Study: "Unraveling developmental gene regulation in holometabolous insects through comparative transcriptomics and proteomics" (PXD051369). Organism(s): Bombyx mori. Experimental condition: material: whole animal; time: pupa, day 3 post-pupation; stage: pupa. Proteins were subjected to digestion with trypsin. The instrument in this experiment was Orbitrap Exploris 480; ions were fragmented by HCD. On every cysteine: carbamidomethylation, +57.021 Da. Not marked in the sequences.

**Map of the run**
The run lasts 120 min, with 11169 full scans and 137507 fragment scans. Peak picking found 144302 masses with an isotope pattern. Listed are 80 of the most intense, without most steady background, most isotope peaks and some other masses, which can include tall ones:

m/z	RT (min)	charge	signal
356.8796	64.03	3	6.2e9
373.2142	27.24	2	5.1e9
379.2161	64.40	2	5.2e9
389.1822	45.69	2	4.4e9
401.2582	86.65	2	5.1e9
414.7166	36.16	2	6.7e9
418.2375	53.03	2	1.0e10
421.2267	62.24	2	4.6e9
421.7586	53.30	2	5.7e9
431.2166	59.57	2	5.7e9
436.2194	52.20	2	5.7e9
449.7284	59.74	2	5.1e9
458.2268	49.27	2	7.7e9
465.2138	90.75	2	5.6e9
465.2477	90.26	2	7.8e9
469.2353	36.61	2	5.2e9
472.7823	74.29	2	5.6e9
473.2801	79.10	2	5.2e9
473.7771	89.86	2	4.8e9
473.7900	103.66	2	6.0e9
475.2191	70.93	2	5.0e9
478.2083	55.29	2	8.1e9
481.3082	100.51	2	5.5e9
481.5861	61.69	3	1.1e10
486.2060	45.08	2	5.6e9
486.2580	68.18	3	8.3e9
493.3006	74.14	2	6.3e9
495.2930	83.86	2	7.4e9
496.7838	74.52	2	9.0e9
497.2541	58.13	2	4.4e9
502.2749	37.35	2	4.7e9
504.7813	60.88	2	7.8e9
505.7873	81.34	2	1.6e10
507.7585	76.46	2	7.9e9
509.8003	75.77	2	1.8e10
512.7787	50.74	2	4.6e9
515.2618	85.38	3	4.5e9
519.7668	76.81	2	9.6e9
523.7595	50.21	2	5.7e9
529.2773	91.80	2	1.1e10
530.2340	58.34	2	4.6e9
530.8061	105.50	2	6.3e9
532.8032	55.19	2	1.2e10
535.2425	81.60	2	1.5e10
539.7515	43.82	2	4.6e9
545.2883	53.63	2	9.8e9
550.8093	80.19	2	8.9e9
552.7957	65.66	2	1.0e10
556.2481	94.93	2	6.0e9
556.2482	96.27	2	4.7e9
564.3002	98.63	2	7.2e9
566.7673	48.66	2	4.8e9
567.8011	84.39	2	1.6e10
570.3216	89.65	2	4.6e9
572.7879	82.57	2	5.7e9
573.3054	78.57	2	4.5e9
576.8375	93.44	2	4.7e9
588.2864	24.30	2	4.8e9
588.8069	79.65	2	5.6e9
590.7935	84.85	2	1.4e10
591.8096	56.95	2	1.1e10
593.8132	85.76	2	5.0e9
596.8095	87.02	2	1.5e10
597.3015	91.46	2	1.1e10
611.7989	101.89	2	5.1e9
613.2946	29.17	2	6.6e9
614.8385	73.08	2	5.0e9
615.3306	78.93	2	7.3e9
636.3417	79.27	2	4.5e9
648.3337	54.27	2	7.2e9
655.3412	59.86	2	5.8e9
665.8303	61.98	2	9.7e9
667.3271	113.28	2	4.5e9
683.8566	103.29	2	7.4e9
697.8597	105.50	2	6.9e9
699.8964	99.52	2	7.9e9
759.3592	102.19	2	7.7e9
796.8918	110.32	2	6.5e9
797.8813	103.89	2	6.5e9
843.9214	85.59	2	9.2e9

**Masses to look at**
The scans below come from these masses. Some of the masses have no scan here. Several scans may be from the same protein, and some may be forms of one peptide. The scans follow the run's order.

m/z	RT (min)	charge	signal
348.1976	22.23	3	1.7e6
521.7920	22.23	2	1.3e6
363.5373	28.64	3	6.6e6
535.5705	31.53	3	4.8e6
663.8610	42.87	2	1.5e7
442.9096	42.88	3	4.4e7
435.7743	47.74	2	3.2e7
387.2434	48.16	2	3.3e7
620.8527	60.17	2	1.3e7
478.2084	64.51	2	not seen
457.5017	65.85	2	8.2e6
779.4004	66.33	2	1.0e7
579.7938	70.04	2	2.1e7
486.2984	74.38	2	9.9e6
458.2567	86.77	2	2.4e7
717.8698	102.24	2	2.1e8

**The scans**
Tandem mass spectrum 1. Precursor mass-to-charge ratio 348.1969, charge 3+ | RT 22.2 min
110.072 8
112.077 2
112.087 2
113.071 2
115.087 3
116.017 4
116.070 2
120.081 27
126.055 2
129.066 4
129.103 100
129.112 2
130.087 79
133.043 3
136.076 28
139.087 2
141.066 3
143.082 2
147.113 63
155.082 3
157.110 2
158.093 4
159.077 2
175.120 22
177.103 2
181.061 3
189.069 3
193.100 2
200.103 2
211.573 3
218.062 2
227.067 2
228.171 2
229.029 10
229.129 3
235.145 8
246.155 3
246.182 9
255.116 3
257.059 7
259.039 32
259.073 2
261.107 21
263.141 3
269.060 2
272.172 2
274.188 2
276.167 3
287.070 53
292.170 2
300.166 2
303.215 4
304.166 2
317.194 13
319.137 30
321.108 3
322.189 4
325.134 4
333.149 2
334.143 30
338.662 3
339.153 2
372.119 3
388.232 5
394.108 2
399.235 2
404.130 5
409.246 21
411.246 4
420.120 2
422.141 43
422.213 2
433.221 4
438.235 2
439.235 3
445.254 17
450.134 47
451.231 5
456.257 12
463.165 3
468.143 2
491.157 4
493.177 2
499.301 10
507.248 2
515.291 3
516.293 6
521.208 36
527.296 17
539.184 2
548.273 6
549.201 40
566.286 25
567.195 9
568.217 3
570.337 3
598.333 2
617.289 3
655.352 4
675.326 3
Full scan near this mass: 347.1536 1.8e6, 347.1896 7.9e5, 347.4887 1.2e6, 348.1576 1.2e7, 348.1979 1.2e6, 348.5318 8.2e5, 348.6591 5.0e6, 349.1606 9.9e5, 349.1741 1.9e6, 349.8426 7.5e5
Assignments:
| m/z | ion |
|---|---|
| 175.120 | y1 +R |
| 246.155 | y2 +A |
| 317.194 | y3 +A |
| 388.232 | y4 +A |
| 445.254 | y5 +G |
| 516.293 | y6 +A |
| 399.235 | b3 +RLE |
| 456.257 | b4 +G |
| 527.296 | b5 +A |
| 598.333 | b6 +A |
| 655.352 | b7 +G |
| 157.110 | y1-H2O |
| 158.093 | y1-NH3 |
| 229.129 | y2-NH3 |
| 300.166 | y3-NH3 |
| 439.235 | b4-NH3 |
| 129.112 | a1 |
| 499.301 | a5 |
| 570.337 | a6 |
| 112.087 | R-NH3 immonium |
Top hit: RLEGAAGAAAR
Estimated probability: 90%
Source protein: Protein detached (A0A8R2LWW9)

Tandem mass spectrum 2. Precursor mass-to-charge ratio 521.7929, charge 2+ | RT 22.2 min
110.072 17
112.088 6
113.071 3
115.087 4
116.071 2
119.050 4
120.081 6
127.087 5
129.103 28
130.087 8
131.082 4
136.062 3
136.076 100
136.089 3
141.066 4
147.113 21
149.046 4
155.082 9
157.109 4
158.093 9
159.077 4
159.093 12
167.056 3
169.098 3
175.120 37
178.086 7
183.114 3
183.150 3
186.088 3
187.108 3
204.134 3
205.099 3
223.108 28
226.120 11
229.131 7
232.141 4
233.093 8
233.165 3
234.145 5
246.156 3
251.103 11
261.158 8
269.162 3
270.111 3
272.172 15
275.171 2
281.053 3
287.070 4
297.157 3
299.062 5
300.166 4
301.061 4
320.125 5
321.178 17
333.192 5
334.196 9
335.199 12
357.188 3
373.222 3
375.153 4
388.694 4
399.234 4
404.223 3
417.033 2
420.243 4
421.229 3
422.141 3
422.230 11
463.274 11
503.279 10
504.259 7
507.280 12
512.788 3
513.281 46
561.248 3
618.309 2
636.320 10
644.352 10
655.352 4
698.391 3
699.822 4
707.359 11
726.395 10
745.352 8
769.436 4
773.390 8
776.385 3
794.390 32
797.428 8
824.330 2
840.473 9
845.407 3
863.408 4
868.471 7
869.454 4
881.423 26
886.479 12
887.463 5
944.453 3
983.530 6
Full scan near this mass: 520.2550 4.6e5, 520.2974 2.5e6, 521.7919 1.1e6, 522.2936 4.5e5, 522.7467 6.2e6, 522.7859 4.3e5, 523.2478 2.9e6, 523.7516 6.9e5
The same neutral mass as scan 1, at another charge and at about the same time. The peaks in common include scan 1's b3, b7, y1 and y2.
Assignments:
| m/z | ion |
|---|---|
| 175.120 | y1 +R |
| 246.156 | y2 +A |
| 644.352 | y8 |
| 773.390 | y9 +E |
| 886.479 | y10 +L |
| 399.234 | b3 +RLE |
| 655.352 | b7 |
| 726.395 | b8 +A |
| 797.428 | b9 +A |
| 868.471 | b10 +A |
| 157.109 | y1-H2O |
| 158.093 | y1-NH3 |
| 229.131 | y2-NH3 |
| 300.166 | y3-NH3 |
| 869.454 | y10-NH3 |
| 769.436 | a9 |
| 840.473 | a10 |
| 512.788 | prec-H2O++ |
| 513.281 | prec-NH3++ |
| 112.088 | R-NH3 immonium |
Top hit: RLEGAAGAAAR
Estimated probability: 99%
Source protein: Protein detached (A0A8R2LWW9)

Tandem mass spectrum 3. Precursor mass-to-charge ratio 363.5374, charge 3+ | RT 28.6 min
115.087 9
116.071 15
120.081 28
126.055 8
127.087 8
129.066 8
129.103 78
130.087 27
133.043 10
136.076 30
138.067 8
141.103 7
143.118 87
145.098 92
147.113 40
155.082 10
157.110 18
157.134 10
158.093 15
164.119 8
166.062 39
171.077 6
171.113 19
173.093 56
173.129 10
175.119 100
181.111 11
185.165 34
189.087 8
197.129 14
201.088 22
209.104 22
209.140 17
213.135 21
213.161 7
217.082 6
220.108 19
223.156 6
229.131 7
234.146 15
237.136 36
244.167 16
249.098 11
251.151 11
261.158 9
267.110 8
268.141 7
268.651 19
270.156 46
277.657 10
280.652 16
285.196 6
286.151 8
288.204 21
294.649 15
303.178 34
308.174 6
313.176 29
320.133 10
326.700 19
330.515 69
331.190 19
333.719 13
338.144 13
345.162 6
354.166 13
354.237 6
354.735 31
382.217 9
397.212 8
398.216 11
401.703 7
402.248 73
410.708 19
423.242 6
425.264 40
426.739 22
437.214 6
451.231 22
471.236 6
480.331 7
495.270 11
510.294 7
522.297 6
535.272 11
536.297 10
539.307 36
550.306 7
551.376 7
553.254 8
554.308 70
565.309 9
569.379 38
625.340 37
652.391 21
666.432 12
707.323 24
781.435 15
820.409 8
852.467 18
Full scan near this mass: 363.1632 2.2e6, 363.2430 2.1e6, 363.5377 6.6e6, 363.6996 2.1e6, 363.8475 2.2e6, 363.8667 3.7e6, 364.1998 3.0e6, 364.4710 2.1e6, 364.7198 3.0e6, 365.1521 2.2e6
Assignments:
| m/z | ion |
|---|---|
| 175.119 | y1 +R |
| 303.178 | y2 +Q |
| 402.248 | y3 +V |
| 539.307 | y4 +H |
| 270.156 | y4++ |
| 652.391 | y5 +L |
| 326.700 | y5++ |
| 781.435 | y6 +E |
| 852.467 | y7 +A |
| 426.739 | y7++ |
| 495.270 | y8++ +H |
| 330.515 | y8+++ |
| 237.136 | b2 +VH |
| 308.174 | b3 +A |
| 437.214 | b4 +E |
| 550.306 | b5 +L |
| 157.110 | y1-H2O |
| 158.093 | y1-NH3 |
| 286.151 | y2-NH3 |
| 382.217 | y6-H2O++ |
| 209.140 | a2 |
| 451.231 | HAEL internal |
Top hit: VHAELHVQR
Estimated probability: 99%
Source protein: Protein detached (A0A8R2LWW9)

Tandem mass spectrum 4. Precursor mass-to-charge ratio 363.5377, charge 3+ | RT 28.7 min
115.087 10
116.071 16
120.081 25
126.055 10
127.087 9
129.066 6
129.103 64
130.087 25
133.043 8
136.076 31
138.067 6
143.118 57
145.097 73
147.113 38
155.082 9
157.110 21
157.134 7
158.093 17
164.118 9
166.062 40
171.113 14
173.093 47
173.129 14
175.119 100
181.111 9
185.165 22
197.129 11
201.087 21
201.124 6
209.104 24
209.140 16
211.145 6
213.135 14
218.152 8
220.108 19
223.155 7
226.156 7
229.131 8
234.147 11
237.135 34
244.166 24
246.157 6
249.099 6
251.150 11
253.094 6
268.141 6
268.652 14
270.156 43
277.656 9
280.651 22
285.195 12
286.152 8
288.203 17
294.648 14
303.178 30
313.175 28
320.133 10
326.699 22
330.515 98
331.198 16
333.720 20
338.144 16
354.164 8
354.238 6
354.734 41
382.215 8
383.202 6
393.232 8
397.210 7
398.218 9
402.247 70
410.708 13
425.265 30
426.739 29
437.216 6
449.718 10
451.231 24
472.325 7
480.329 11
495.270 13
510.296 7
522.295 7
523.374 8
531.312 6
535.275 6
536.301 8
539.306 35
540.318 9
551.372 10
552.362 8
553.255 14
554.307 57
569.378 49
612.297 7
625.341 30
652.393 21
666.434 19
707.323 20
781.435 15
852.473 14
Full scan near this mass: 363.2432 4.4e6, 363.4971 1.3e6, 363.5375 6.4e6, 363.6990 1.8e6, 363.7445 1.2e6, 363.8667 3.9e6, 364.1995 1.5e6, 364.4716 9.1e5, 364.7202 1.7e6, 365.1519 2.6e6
The same precursor as scan 3 and at about the same time. The peaks in common include scan 3's y4++, y5, y5++, y6, y7, y7++, y8++ and y8+++.
Assignments:
| m/z | ion |
|---|---|
| 175.119 | y1 +R |
| 303.178 | y2 +Q |
| 402.247 | y3 +V |
| 539.306 | y4 +H |
| 270.156 | y4++ |
| 652.393 | y5 +L |
| 326.699 | y5++ |
| 781.435 | y6 +E |
| 852.473 | y7 +A |
| 426.739 | y7++ |
| 495.270 | y8++ +H |
| 330.515 | y8+++ |
| 237.135 | b2 +VH |
| 437.216 | b4 +AE |
| 157.110 | y1-H2O |
| 158.093 | y1-NH3 |
| 286.152 | y2-NH3 |
| 382.215 | y6-H2O++ |
| 209.140 | a2 |
| 451.231 | HAEL internal |
Top hit: VHAELHVQR
Estimated probability: 99%
Source protein: Protein detached (A0A8R2LWW9)

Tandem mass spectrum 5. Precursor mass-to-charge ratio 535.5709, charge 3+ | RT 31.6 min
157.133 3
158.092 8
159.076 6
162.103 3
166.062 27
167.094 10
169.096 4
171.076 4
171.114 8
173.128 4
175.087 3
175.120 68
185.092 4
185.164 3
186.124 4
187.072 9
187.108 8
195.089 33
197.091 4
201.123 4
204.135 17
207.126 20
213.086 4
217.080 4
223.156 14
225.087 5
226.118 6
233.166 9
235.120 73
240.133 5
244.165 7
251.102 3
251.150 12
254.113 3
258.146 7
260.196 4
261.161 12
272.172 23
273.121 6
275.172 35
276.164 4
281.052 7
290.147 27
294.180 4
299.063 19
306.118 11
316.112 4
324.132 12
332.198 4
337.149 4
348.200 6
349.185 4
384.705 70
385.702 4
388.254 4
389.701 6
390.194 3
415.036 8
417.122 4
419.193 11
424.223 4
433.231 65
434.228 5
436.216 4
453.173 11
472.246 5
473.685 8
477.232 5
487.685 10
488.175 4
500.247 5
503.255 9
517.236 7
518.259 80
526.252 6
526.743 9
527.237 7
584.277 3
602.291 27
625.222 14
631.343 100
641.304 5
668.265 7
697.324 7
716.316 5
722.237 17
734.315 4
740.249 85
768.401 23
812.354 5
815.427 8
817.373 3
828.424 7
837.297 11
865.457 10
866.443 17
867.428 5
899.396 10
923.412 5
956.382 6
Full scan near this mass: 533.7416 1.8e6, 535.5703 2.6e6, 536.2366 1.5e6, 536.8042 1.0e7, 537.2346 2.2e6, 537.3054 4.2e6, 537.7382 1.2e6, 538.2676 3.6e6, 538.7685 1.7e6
Assignments:
| m/z | ion |
|---|---|
| 175.120 | y1 +R |
| 290.147 | y2 +D |
| 419.193 | y3 +E |
| 518.259 | y4 +V |
| 631.343 | y5 +I |
| 768.401 | y6 +H |
| 384.705 | y6++ |
| 865.457 | y7 +P |
| 433.231 | y7++ |
| 195.089 | b2 +HG |
| 324.132 | b3 +E |
| 453.173 | b4 +E |
| 625.222 | b6 +GD |
| 740.249 | b7 +D |
| 837.297 | b8 +P |
| 487.685 | b9++ +H |
| 158.092 | y1-NH3 |
| 273.121 | y2-NH3 |
| 500.247 | y4-H2O |
| 424.223 | y7-H2O++ |
| 306.118 | b3-H2O |
| 722.237 | b7-H2O |
| 167.094 | a2 |
| 159.076 | GE-CO internal |
| 185.092 | DP-CO internal |
| 187.072 | GE internal |
| 207.126 | PH-CO internal |
| 213.086 | DP internal |
| 223.156 | HI-CO internal |
| 235.120 | PH internal |
| 251.150 | HI internal |
| 316.112 | GEE internal |
Top hit: HGEEGDDPHIVEDR
Estimated probability: 99%
Source protein: alpha-1,2-Mannosidase (A0A8R2QZU2)

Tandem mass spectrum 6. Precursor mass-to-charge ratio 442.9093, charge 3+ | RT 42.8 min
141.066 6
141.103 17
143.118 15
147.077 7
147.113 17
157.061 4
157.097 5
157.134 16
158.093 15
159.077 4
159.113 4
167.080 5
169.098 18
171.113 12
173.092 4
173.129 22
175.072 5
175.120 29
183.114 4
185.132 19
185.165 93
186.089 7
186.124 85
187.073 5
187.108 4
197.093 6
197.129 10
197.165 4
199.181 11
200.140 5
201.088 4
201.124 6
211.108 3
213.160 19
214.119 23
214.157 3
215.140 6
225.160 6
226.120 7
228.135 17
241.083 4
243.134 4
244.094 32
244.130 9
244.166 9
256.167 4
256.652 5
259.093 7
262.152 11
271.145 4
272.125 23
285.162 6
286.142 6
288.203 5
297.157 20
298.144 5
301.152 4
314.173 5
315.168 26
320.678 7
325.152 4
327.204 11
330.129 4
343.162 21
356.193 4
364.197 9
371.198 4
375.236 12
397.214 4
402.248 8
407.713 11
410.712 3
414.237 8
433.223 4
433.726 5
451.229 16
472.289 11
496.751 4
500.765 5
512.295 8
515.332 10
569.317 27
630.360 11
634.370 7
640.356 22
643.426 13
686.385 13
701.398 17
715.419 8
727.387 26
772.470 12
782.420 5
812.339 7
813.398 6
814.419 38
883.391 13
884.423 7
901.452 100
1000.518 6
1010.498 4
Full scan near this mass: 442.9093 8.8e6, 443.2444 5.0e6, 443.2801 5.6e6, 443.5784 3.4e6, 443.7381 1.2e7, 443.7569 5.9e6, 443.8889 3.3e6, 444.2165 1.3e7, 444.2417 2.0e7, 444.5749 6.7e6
Assignments:
| m/z | ion |
|---|---|
| 175.120 | y1 +R |
| 262.152 | y2 +S |
| 375.236 | y3 +L |
| 512.295 | y4 +H |
| 256.652 | y4++ |
| 569.317 | y5 +G |
| 285.162 | y5++ |
| 640.356 | y6 +A |
| 320.678 | y6++ |
| 727.387 | y7 +S |
| 364.197 | y7++ |
| 814.419 | y8 +S |
| 407.713 | y8++ |
| 901.452 | y9 +S |
| 451.229 | y9++ |
| 1000.518 | y10 +V |
| 500.765 | y10++ |
| 213.160 | b2 +VI |
| 327.204 | b3 +N |
| 158.093 | y1-NH3 |
| 884.423 | y9-NH3 |
| 185.165 | a2 |
| 301.152 | NVS internal |
| 414.237 | INVS internal |
Top hit: VINVSSSAGHLSR
Estimated probability: 99%
Source protein: carbonyl reductase (NADPH) (101745818, A0A8R2AIK7)
Likely co-fragmented peptide: NAADIINR, charge 2, m/z 443.74; its peaks: b2 186.089, y3 402.248, y4 515.332, y5 630.360, y6 701.398

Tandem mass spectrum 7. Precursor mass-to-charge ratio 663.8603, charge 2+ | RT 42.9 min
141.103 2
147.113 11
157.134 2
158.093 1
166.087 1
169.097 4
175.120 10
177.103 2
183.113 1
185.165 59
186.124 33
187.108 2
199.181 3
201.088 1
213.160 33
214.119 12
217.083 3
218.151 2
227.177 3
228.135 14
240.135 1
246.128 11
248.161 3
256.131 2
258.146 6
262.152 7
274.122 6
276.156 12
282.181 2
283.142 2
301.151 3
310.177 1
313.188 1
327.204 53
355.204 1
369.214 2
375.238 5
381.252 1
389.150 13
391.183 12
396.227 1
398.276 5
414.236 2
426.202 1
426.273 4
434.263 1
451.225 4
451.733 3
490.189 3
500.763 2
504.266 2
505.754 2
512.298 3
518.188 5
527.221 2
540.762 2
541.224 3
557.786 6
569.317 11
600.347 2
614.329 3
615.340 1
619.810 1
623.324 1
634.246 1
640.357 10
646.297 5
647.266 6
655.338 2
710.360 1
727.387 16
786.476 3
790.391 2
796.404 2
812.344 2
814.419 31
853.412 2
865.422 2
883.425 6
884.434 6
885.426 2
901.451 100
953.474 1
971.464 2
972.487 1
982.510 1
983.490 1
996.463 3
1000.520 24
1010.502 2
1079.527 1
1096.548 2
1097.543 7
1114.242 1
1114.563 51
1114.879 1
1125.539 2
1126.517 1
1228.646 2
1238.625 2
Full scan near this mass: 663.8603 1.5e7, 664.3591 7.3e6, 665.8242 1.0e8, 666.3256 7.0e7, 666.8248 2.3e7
The same neutral mass as scan 6, at another charge and at about the same time. Recurring here: that scan's y5, y6, y7, y8, y9, y9++, y10 and y10++.
Assignments:
| m/z | ion |
|---|---|
| 175.120 | y1 +R |
| 262.152 | y2 +S |
| 375.238 | y3 +L |
| 512.298 | y4 +H |
| 569.317 | y5 +G |
| 640.357 | y6 +A |
| 727.387 | y7 +S |
| 814.419 | y8 +S |
| 901.451 | y9 +S |
| 451.225 | y9++ |
| 1000.520 | y10 +V |
| 500.763 | y10++ |
| 1114.563 | y11 +N |
| 557.786 | y11++ |
| 614.329 | y12++ +I |
| 213.160 | b2 +VI |
| 327.204 | b3 +N |
| 426.273 | b4 +V |
| 158.093 | y1-NH3 |
| 623.324 | y6-NH3 |
| 710.360 | y7-NH3 |
| 796.404 | y8-H2O |
| 982.510 | y10-H2O |
| 983.490 | y10-NH3 |
| 1096.548 | y11-H2O |
| 1097.543 | y11-NH3 |
| 310.177 | b3-NH3 |
| 185.165 | a2 |
| 398.276 | a4 |
| 169.097 | VS-H2O internal |
| 186.124 | NV-CO internal |
| 187.108 | VS internal |
| 214.119 | NV internal |
| 228.135 | IN internal |
| 283.142 | NVS-H2O internal |
| 301.151 | NVS internal |
| 414.236 | INVS internal |
Top hit: VINVSSSAGHLSR
Estimated probability: 99%
Source protein: carbonyl reductase (NADPH) (101745818, A0A8R2AIK7)

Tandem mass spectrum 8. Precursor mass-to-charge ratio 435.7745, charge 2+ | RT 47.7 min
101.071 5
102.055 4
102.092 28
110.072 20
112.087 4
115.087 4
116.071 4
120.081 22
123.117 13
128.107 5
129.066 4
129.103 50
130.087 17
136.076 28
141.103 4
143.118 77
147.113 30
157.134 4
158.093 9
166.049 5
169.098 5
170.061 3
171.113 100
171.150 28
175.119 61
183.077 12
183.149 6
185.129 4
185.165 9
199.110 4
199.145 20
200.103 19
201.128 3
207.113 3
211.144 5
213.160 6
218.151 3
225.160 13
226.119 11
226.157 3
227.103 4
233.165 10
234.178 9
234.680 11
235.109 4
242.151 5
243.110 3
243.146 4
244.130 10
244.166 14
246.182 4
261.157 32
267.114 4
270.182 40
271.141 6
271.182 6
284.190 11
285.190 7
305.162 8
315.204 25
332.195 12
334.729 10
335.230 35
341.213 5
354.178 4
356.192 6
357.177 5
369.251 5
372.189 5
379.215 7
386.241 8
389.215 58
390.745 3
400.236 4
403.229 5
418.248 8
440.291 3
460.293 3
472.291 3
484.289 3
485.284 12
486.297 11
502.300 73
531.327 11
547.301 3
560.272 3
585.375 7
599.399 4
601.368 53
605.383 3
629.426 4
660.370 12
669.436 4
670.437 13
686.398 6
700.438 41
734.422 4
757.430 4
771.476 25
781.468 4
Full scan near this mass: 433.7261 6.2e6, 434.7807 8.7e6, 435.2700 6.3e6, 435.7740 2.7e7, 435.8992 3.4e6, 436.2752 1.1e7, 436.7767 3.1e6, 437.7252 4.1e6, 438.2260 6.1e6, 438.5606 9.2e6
Assignments:
| m/z | ion |
|---|---|
| 147.113 | y1 +K |
| 261.157 | y2 +N |
| 332.195 | y3 +A |
| 389.215 | y4 +G |
| 502.300 | y5 +I |
| 601.368 | y6 +V |
| 700.438 | y7 +V |
| 771.476 | y8 +A |
| 386.241 | y8++ |
| 171.113 | b2 +VA |
| 270.182 | b3 +V |
| 369.251 | b4 +V |
| 129.103 | y1-H2O |
| 130.087 | y1-NH3 |
| 243.146 | y2-H2O |
| 244.130 | y2-NH3 |
| 372.189 | y4-NH3 |
| 143.118 | a2 |
| 101.071 | GA-CO internal |
| 129.066 | GA internal |
| 171.150 | VV-CO internal |
| 185.165 | VI-CO internal |
| 199.145 | VV internal |
| 213.160 | VI internal |
| 242.151 | IGA internal |
| 243.110 | GAN internal |
| 356.192 | IGAN internal |
Top hit: VAVVIGANK
Estimated probability: 99%
Source protein: carbonyl reductase (NADPH) (101745818, A0A8R2AIK7)

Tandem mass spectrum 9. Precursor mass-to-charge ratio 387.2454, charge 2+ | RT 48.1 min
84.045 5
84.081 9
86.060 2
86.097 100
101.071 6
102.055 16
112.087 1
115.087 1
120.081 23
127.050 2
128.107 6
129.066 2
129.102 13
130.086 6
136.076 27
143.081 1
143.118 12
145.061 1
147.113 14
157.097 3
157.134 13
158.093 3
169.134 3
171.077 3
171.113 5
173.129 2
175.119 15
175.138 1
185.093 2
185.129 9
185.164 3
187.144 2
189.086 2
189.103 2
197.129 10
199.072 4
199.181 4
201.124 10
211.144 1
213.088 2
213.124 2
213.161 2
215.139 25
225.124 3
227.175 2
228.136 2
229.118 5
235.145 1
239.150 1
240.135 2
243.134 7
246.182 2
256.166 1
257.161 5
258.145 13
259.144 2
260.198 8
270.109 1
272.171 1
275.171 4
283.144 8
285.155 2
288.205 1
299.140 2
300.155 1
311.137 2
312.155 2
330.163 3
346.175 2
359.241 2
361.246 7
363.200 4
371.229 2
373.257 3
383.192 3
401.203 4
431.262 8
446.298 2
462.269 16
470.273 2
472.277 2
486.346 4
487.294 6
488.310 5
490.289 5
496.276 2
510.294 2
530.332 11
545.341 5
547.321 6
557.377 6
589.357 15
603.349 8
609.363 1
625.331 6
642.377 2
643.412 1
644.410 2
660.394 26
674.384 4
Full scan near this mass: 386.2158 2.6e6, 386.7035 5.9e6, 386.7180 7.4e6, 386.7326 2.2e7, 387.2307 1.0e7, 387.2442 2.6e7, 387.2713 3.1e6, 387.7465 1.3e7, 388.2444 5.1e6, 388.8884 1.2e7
Assignments:
| m/z | ion |
|---|---|
| 147.113 | y1 +K |
| 260.198 | y2 +L |
| 361.246 | y3 +T |
| 490.289 | y4 +E |
| 589.357 | y5 +V |
| 660.394 | y6 +A |
| 185.129 | b2 +IA |
| 129.102 | y1-H2O |
| 130.086 | y1-NH3 |
| 472.277 | y4-H2O |
| 642.377 | y6-H2O |
| 496.276 | b5-H2O |
| 609.363 | b6-H2O |
| 157.134 | a2 |
| 300.155 | AVE internal |
| 401.203 | AVET internal |
| 84.045 | E-H2O immonium |
| 84.081 | K-NH3 immonium |
| 86.097 | L/I immonium |
| 102.055 | E immonium |
Top hit: IAVETLK
Estimated probability: 90%
Source protein: carbonyl reductase (NADPH) (101745818, A0A8R2AIK7)

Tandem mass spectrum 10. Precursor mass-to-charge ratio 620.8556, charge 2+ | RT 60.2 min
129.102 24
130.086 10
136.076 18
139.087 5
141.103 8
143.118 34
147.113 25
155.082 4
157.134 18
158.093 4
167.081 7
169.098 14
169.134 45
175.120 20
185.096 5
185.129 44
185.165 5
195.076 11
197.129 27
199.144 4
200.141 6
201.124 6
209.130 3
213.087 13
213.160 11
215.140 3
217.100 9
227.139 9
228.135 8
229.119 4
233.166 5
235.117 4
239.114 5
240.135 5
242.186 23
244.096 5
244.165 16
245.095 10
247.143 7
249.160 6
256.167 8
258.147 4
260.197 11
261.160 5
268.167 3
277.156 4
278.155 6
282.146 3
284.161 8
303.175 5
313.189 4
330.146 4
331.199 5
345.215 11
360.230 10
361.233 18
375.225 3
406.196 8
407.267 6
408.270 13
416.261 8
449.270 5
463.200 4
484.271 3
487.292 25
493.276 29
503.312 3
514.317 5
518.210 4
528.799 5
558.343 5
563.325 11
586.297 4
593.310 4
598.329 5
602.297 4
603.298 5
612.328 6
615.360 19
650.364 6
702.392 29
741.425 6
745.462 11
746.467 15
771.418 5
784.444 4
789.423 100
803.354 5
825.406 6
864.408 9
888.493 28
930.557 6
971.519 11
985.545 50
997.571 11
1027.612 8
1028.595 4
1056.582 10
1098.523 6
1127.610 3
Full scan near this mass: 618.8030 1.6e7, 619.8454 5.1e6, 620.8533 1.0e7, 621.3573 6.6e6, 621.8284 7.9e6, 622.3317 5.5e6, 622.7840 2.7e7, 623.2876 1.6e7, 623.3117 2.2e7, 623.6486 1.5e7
Assignments:
| m/z | ion |
|---|---|
| 175.120 | y1 +R |
| 303.175 | y3 +AG |
| 416.261 | y4 +L |
| 558.343 | y6 +AA |
| 615.360 | y7 +G |
| 702.392 | y8 +S |
| 789.423 | y9 +S |
| 888.493 | y10 +V |
| 985.545 | y11 +P |
| 493.276 | y11++ |
| 1056.582 | y12 +A |
| 528.799 | y12++ |
| 1127.610 | y13 +A |
| 185.129 | b2 +LA |
| 256.167 | b3 +A |
| 158.093 | y1-NH3 |
| 598.329 | y7-NH3 |
| 771.418 | y9-H2O |
| 484.271 | y11-H2O++ |
| 157.134 | a2 |
| 240.135 | AAP internal |
| 268.167 | APV internal |
| 284.161 | PVS internal |
| 313.189 | GAAL internal |
Top hit: LAAPVSSGAALAGR
Estimated probability: 99%
Source protein: Protein detached (A0A8R2LWW9)
Likely co-fragmented peptide: HTLAQVIPHPDYASPSK, charge 3, m/z 620.99; its peaks: y1 147.113, b2 239.114, y3 331.199, b6 650.364, y8 864.408, y10 1098.523

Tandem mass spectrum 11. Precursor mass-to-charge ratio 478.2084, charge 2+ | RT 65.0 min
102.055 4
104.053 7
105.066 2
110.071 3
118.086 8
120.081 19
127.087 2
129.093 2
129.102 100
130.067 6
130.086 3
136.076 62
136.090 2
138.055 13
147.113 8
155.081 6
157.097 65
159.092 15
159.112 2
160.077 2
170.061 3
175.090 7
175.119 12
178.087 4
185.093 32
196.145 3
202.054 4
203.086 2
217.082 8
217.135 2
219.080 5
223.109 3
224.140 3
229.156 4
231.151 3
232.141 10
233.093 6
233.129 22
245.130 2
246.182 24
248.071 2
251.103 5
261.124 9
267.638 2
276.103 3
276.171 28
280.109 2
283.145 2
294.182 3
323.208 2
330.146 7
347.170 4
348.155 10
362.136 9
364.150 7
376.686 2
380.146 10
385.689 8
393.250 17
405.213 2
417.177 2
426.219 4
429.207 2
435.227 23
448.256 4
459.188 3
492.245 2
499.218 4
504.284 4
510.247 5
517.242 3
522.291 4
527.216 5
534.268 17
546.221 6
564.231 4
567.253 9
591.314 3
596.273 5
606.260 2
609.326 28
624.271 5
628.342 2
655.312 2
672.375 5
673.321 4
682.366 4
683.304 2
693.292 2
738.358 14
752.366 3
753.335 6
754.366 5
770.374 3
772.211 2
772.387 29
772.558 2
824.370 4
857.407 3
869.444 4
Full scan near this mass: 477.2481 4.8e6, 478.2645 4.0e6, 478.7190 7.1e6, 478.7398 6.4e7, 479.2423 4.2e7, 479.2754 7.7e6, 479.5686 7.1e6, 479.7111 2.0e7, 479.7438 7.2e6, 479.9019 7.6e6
Assignments: -
Top hit: unknown
A peptide near this m/z would explain some peaks: SPYSEFKV, charge 2, m/z 478.74; its peaks: y1 118.086, b2 185.093, y2 246.182, b3 348.155, y3 393.250, y4 522.291, b5 564.231, y5 609.326, y6 772.387, y7 869.444

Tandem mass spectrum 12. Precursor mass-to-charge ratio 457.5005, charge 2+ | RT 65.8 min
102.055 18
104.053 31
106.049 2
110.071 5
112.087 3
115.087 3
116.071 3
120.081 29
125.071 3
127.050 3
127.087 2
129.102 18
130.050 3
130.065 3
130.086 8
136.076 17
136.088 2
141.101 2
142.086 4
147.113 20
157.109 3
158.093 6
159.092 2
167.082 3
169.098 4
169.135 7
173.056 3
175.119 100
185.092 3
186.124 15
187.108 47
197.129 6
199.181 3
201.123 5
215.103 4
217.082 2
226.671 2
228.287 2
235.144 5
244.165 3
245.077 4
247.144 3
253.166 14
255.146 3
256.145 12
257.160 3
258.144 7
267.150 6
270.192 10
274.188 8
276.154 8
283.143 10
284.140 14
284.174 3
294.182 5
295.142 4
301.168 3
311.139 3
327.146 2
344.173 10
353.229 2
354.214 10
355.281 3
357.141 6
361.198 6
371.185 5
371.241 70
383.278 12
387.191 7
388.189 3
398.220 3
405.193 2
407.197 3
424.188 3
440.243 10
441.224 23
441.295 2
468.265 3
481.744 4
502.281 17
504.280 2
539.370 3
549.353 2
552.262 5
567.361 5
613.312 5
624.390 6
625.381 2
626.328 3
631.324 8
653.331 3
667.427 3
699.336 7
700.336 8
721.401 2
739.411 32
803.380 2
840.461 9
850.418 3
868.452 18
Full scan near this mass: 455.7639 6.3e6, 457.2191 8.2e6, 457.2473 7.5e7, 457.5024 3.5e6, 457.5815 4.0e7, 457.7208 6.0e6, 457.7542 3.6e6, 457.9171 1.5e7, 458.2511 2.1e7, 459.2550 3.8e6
Assignments: -
Top hit: unidentified
A peptide near this m/z would explain some peaks: IRLPSGDEMPVR, charge 3, m/z 457.25; its peaks: y1 175.119, b2 270.192, y2 274.188, y3 371.241, b3 383.278, y4 502.281, b5 567.361, y5 631.324, b7 739.411, b8 868.452

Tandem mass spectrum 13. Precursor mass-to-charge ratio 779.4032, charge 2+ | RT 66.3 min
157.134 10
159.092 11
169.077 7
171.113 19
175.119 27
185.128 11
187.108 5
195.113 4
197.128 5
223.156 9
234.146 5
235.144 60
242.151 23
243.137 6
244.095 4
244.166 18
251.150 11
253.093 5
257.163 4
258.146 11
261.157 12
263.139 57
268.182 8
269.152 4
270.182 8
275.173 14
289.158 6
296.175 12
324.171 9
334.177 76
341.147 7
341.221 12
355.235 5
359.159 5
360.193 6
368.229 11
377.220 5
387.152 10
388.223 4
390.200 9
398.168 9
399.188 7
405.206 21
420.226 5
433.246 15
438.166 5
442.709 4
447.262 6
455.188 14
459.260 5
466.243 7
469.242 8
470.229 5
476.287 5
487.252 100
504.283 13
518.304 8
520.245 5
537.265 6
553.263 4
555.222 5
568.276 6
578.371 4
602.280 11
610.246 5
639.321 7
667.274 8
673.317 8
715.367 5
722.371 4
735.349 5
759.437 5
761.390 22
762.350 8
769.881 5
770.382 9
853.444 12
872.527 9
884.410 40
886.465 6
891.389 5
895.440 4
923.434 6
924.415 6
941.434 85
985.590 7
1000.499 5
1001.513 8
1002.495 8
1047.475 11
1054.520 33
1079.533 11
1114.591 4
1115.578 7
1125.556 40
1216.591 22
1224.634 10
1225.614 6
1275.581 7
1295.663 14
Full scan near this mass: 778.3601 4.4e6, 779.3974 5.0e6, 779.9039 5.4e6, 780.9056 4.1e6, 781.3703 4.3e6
Assignments:
| m/z | ion |
|---|---|
| 275.173 | y2 +QK |
| 390.200 | y3 +D |
| 487.252 | y4 +P |
| 602.280 | y5 +D |
| 673.317 | y6 +A |
| 884.410 | y8 +PN |
| 442.709 | y8++ |
| 941.434 | y9 +G |
| 1054.520 | y10 +I |
| 1125.556 | y11 +A |
| 1224.634 | y12 +V |
| 1295.663 | y13 +A |
| 263.139 | b2 +YV |
| 334.177 | b3 +A |
| 433.246 | b4 +V |
| 504.283 | b5 +A |
| 257.163 | y2-H2O |
| 258.146 | y2-NH3 |
| 469.242 | y4-H2O |
| 470.229 | y4-NH3 |
| 924.415 | y9-NH3 |
| 235.144 | a2 |
| 476.287 | a5 |
| 157.134 | AI-CO internal |
| 171.113 | VA internal |
| 185.128 | AI internal |
| 242.151 | AVA internal |
| 244.095 | DQ internal |
| 270.182 | VAV internal |
| 341.147 | PDQ internal |
| 341.221 | VAVA internal |
| 355.235 | AVAI internal |
| 398.168 | PNAD internal |
| 610.246 | PNADPD internal |
Top hit: YVAVAIGPNADPDQK
Estimated probability: 99%
Source protein: alpha-1,2-Mannosidase (A0A8R2QZU2)

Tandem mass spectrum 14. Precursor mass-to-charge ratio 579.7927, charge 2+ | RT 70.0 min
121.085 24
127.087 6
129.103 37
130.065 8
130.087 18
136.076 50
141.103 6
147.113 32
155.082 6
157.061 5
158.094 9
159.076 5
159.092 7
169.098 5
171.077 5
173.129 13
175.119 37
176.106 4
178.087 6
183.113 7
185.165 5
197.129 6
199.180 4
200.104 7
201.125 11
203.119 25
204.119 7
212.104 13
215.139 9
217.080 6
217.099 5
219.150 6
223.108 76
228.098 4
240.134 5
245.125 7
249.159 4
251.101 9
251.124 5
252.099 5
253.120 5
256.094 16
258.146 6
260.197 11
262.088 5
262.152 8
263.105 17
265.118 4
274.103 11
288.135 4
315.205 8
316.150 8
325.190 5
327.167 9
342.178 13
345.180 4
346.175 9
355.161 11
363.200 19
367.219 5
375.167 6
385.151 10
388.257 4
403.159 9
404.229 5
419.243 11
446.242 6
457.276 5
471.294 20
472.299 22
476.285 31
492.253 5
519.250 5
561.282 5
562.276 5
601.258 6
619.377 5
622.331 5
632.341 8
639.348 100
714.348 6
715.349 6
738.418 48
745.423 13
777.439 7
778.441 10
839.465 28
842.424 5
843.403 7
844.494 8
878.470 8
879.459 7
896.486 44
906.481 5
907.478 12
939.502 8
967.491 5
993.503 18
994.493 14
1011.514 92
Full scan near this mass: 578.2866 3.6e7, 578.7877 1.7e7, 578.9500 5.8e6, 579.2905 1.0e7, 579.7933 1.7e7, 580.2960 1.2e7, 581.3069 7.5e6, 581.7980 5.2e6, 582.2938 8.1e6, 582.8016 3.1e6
Assignments:
| m/z | ion |
|---|---|
| 175.119 | y1 +R |
| 262.152 | y2 +S |
| 363.200 | y3 +T |
| 476.285 | y4 +L |
| 639.348 | y5 +Y |
| 738.418 | y6 +V |
| 839.465 | y7 +T |
| 896.486 | y8 +G |
| 1011.514 | y9 +N[Deamidated] |
| 263.105 | b2 +FN[Deamidated] |
| 158.094 | y1-NH3 |
| 245.125 | y2-NH3 |
| 346.175 | y3-NH3 |
| 878.470 | y8-H2O |
| 879.459 | y8-NH3 |
| 993.503 | y9-H2O |
| 994.493 | y9-NH3 |
| 403.159 | b4-H2O |
| 159.076 | GT internal |
| 173.129 | TV-CO internal |
| 183.113 | TV-H2O internal |
| 197.129 | LT-H2O internal |
| 201.125 | TV internal |
| 215.139 | LT internal |
| 240.134 | GTV-H2O internal |
| 256.094 | N[Deamidated]GT-H2O internal |
| 258.146 | GTV internal |
| 274.103 | N[Deamidated]GT internal |
| 136.076 | Y immonium |
Top hit: FN[Deamidated]GTVYLTSR
Estimated probability: 99%
Source protein: carbonyl reductase (NADPH) (101745818, A0A8R2AIK7)

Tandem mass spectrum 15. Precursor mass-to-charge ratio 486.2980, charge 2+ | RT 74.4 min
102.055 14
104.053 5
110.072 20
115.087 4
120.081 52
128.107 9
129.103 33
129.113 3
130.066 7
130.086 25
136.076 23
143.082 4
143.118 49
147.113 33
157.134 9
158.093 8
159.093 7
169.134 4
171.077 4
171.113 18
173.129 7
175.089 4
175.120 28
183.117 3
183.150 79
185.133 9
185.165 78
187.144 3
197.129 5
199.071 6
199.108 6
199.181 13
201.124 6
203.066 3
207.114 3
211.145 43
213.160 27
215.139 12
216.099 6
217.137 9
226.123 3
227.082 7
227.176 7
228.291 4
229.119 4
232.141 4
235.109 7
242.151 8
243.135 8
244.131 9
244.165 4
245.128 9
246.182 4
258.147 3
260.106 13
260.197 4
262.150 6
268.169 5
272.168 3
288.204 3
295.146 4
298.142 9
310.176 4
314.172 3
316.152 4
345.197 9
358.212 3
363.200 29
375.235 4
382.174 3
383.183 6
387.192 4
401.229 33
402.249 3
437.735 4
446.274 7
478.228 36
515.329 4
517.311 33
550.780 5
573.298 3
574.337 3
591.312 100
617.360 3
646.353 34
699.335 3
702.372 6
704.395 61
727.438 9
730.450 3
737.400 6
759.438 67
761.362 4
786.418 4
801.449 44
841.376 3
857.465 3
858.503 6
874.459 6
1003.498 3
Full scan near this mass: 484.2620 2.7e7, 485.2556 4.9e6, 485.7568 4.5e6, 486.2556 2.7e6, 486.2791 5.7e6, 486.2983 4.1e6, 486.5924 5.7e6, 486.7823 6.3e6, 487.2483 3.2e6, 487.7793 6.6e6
Assignments:
| m/z | ion |
|---|---|
| 175.120 | y1 +R |
| 262.150 | y2 +S |
| 375.235 | y3 +L |
| 446.274 | y4 +A |
| 517.311 | y5 +A |
| 646.353 | y6 +E |
| 759.438 | y7 +L |
| 858.503 | y8 +V |
| 213.160 | b2 +LV |
| 158.093 | y1-NH3 |
| 245.128 | y2-NH3 |
| 358.212 | y3-NH3 |
| 185.165 | a2 |
| 314.172 | LEA internal |
| 102.055 | E immonium |
| 129.113 | R immonium |
Top hit: LVLEAALSR
Estimated probability: 99%
Source protein: Protein detached (A0A8R2LWW9)
Likely co-fragmented peptide: VIGSPEHYAWGIK, charge 3, m/z 486.26; its peaks: y1 147.113, y2 260.197, y5 574.337, y6 737.400, y7 874.459, y8 1003.498

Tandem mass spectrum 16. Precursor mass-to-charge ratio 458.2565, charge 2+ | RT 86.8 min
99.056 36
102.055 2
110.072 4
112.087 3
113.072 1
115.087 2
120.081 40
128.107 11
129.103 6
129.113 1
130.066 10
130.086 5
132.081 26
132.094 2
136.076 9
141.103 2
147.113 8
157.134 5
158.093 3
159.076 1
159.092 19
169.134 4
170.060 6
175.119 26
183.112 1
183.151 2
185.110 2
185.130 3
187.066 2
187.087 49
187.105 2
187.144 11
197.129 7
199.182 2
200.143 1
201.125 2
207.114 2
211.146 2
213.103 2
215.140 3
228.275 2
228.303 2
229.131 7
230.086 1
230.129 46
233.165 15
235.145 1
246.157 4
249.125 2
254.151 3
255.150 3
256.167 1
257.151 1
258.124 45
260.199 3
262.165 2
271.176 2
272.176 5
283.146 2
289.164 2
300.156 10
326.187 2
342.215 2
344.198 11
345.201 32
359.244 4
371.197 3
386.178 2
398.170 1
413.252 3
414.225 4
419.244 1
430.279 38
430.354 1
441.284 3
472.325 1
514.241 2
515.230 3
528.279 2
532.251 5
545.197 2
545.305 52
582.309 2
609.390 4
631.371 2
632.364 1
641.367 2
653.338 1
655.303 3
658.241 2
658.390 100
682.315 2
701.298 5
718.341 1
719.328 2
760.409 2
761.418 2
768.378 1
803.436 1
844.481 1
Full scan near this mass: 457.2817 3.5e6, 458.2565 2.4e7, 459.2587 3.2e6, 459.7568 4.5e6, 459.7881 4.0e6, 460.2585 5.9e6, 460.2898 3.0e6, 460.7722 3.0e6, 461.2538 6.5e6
Assignments:
| m/z | ion |
|---|---|
| 175.119 | y1 +R |
| 246.157 | y2 +A |
| 359.244 | y3 +L |
| 430.279 | y4 +A |
| 545.305 | y5 +D |
| 658.390 | y6 +L |
| 258.124 | b2 +AW |
| 158.093 | y1-NH3 |
| 229.131 | y2-NH3 |
| 342.215 | y3-NH3 |
| 413.252 | y4-NH3 |
| 528.279 | y5-NH3 |
| 641.367 | y6-NH3 |
| 414.225 | y7-NH3++ |
| 230.129 | a2 |
| 157.134 | AL-CO internal |
| 185.130 | AL internal |
| 256.167 | ALA internal |
| 300.156 | LDA internal |
| 112.087 | R-NH3 immonium |
| 129.113 | R immonium |
| 159.092 | W immonium |
Top hit: AWLDALAR
Estimated probability: 99%
Source protein: Protein detached (A0A8R2LWW9)

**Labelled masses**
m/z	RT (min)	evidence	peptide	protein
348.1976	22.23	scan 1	RLEGAAGAAAR	Protein detached (A0A8R2LWW9)
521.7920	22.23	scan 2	RLEGAAGAAAR	Protein detached (A0A8R2LWW9)
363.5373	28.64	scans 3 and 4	VHAELHVQR	Protein detached (A0A8R2LWW9)
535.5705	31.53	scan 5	HGEEGDDPHIVEDR	alpha-1,2-Mannosidase (A0A8R2QZU2)
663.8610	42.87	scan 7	VINVSSSAGHLSR	carbonyl reductase (NADPH) (A0A8R2AIK7)
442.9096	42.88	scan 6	VINVSSSAGHLSR	carbonyl reductase (NADPH) (A0A8R2AIK7)
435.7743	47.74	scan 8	VAVVIGANK	carbonyl reductase (NADPH) (A0A8R2AIK7)
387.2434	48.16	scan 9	IAVETLK	carbonyl reductase (NADPH) (A0A8R2AIK7)
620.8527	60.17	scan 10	LAAPVSSGAALAGR	Protein detached (A0A8R2LWW9)
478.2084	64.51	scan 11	not assigned	-
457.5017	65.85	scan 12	not assigned	-
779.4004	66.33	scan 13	YVAVAIGPNADPDQK	alpha-1,2-Mannosidase (A0A8R2QZU2)
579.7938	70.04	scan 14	FN[Deamidated]GTVYLTSR	carbonyl reductase (NADPH) (A0A8R2AIK7)
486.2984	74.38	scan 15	LVLEAALSR	Protein detached (A0A8R2LWW9)
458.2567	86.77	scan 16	AWLDALAR	Protein detached (A0A8R2LWW9)
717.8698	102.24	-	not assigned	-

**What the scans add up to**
- Scans 1, 2, 3, 4, 10, 15 and 16: 5 peptides of Protein detached (A0A8R2LWW9). These scans cover residues 396-404, 464-477, 741-749, 1251-1258 and 1337-1347 of its 4058 residues.
- Scans 5 and 13: 2 peptides of alpha-1,2-Mannosidase (A0A8R2QZU2). These scans cover residues 100-113 and 180-194 of its 664 residues.
- Scans 6, 7, 8, 9 and 14: 4 peptides of carbonyl reductase (NADPH) (101745818, A0A8R2AIK7). These scans cover residues 5-13, 27-36, 43-49 and 133-145 of its 270 residues.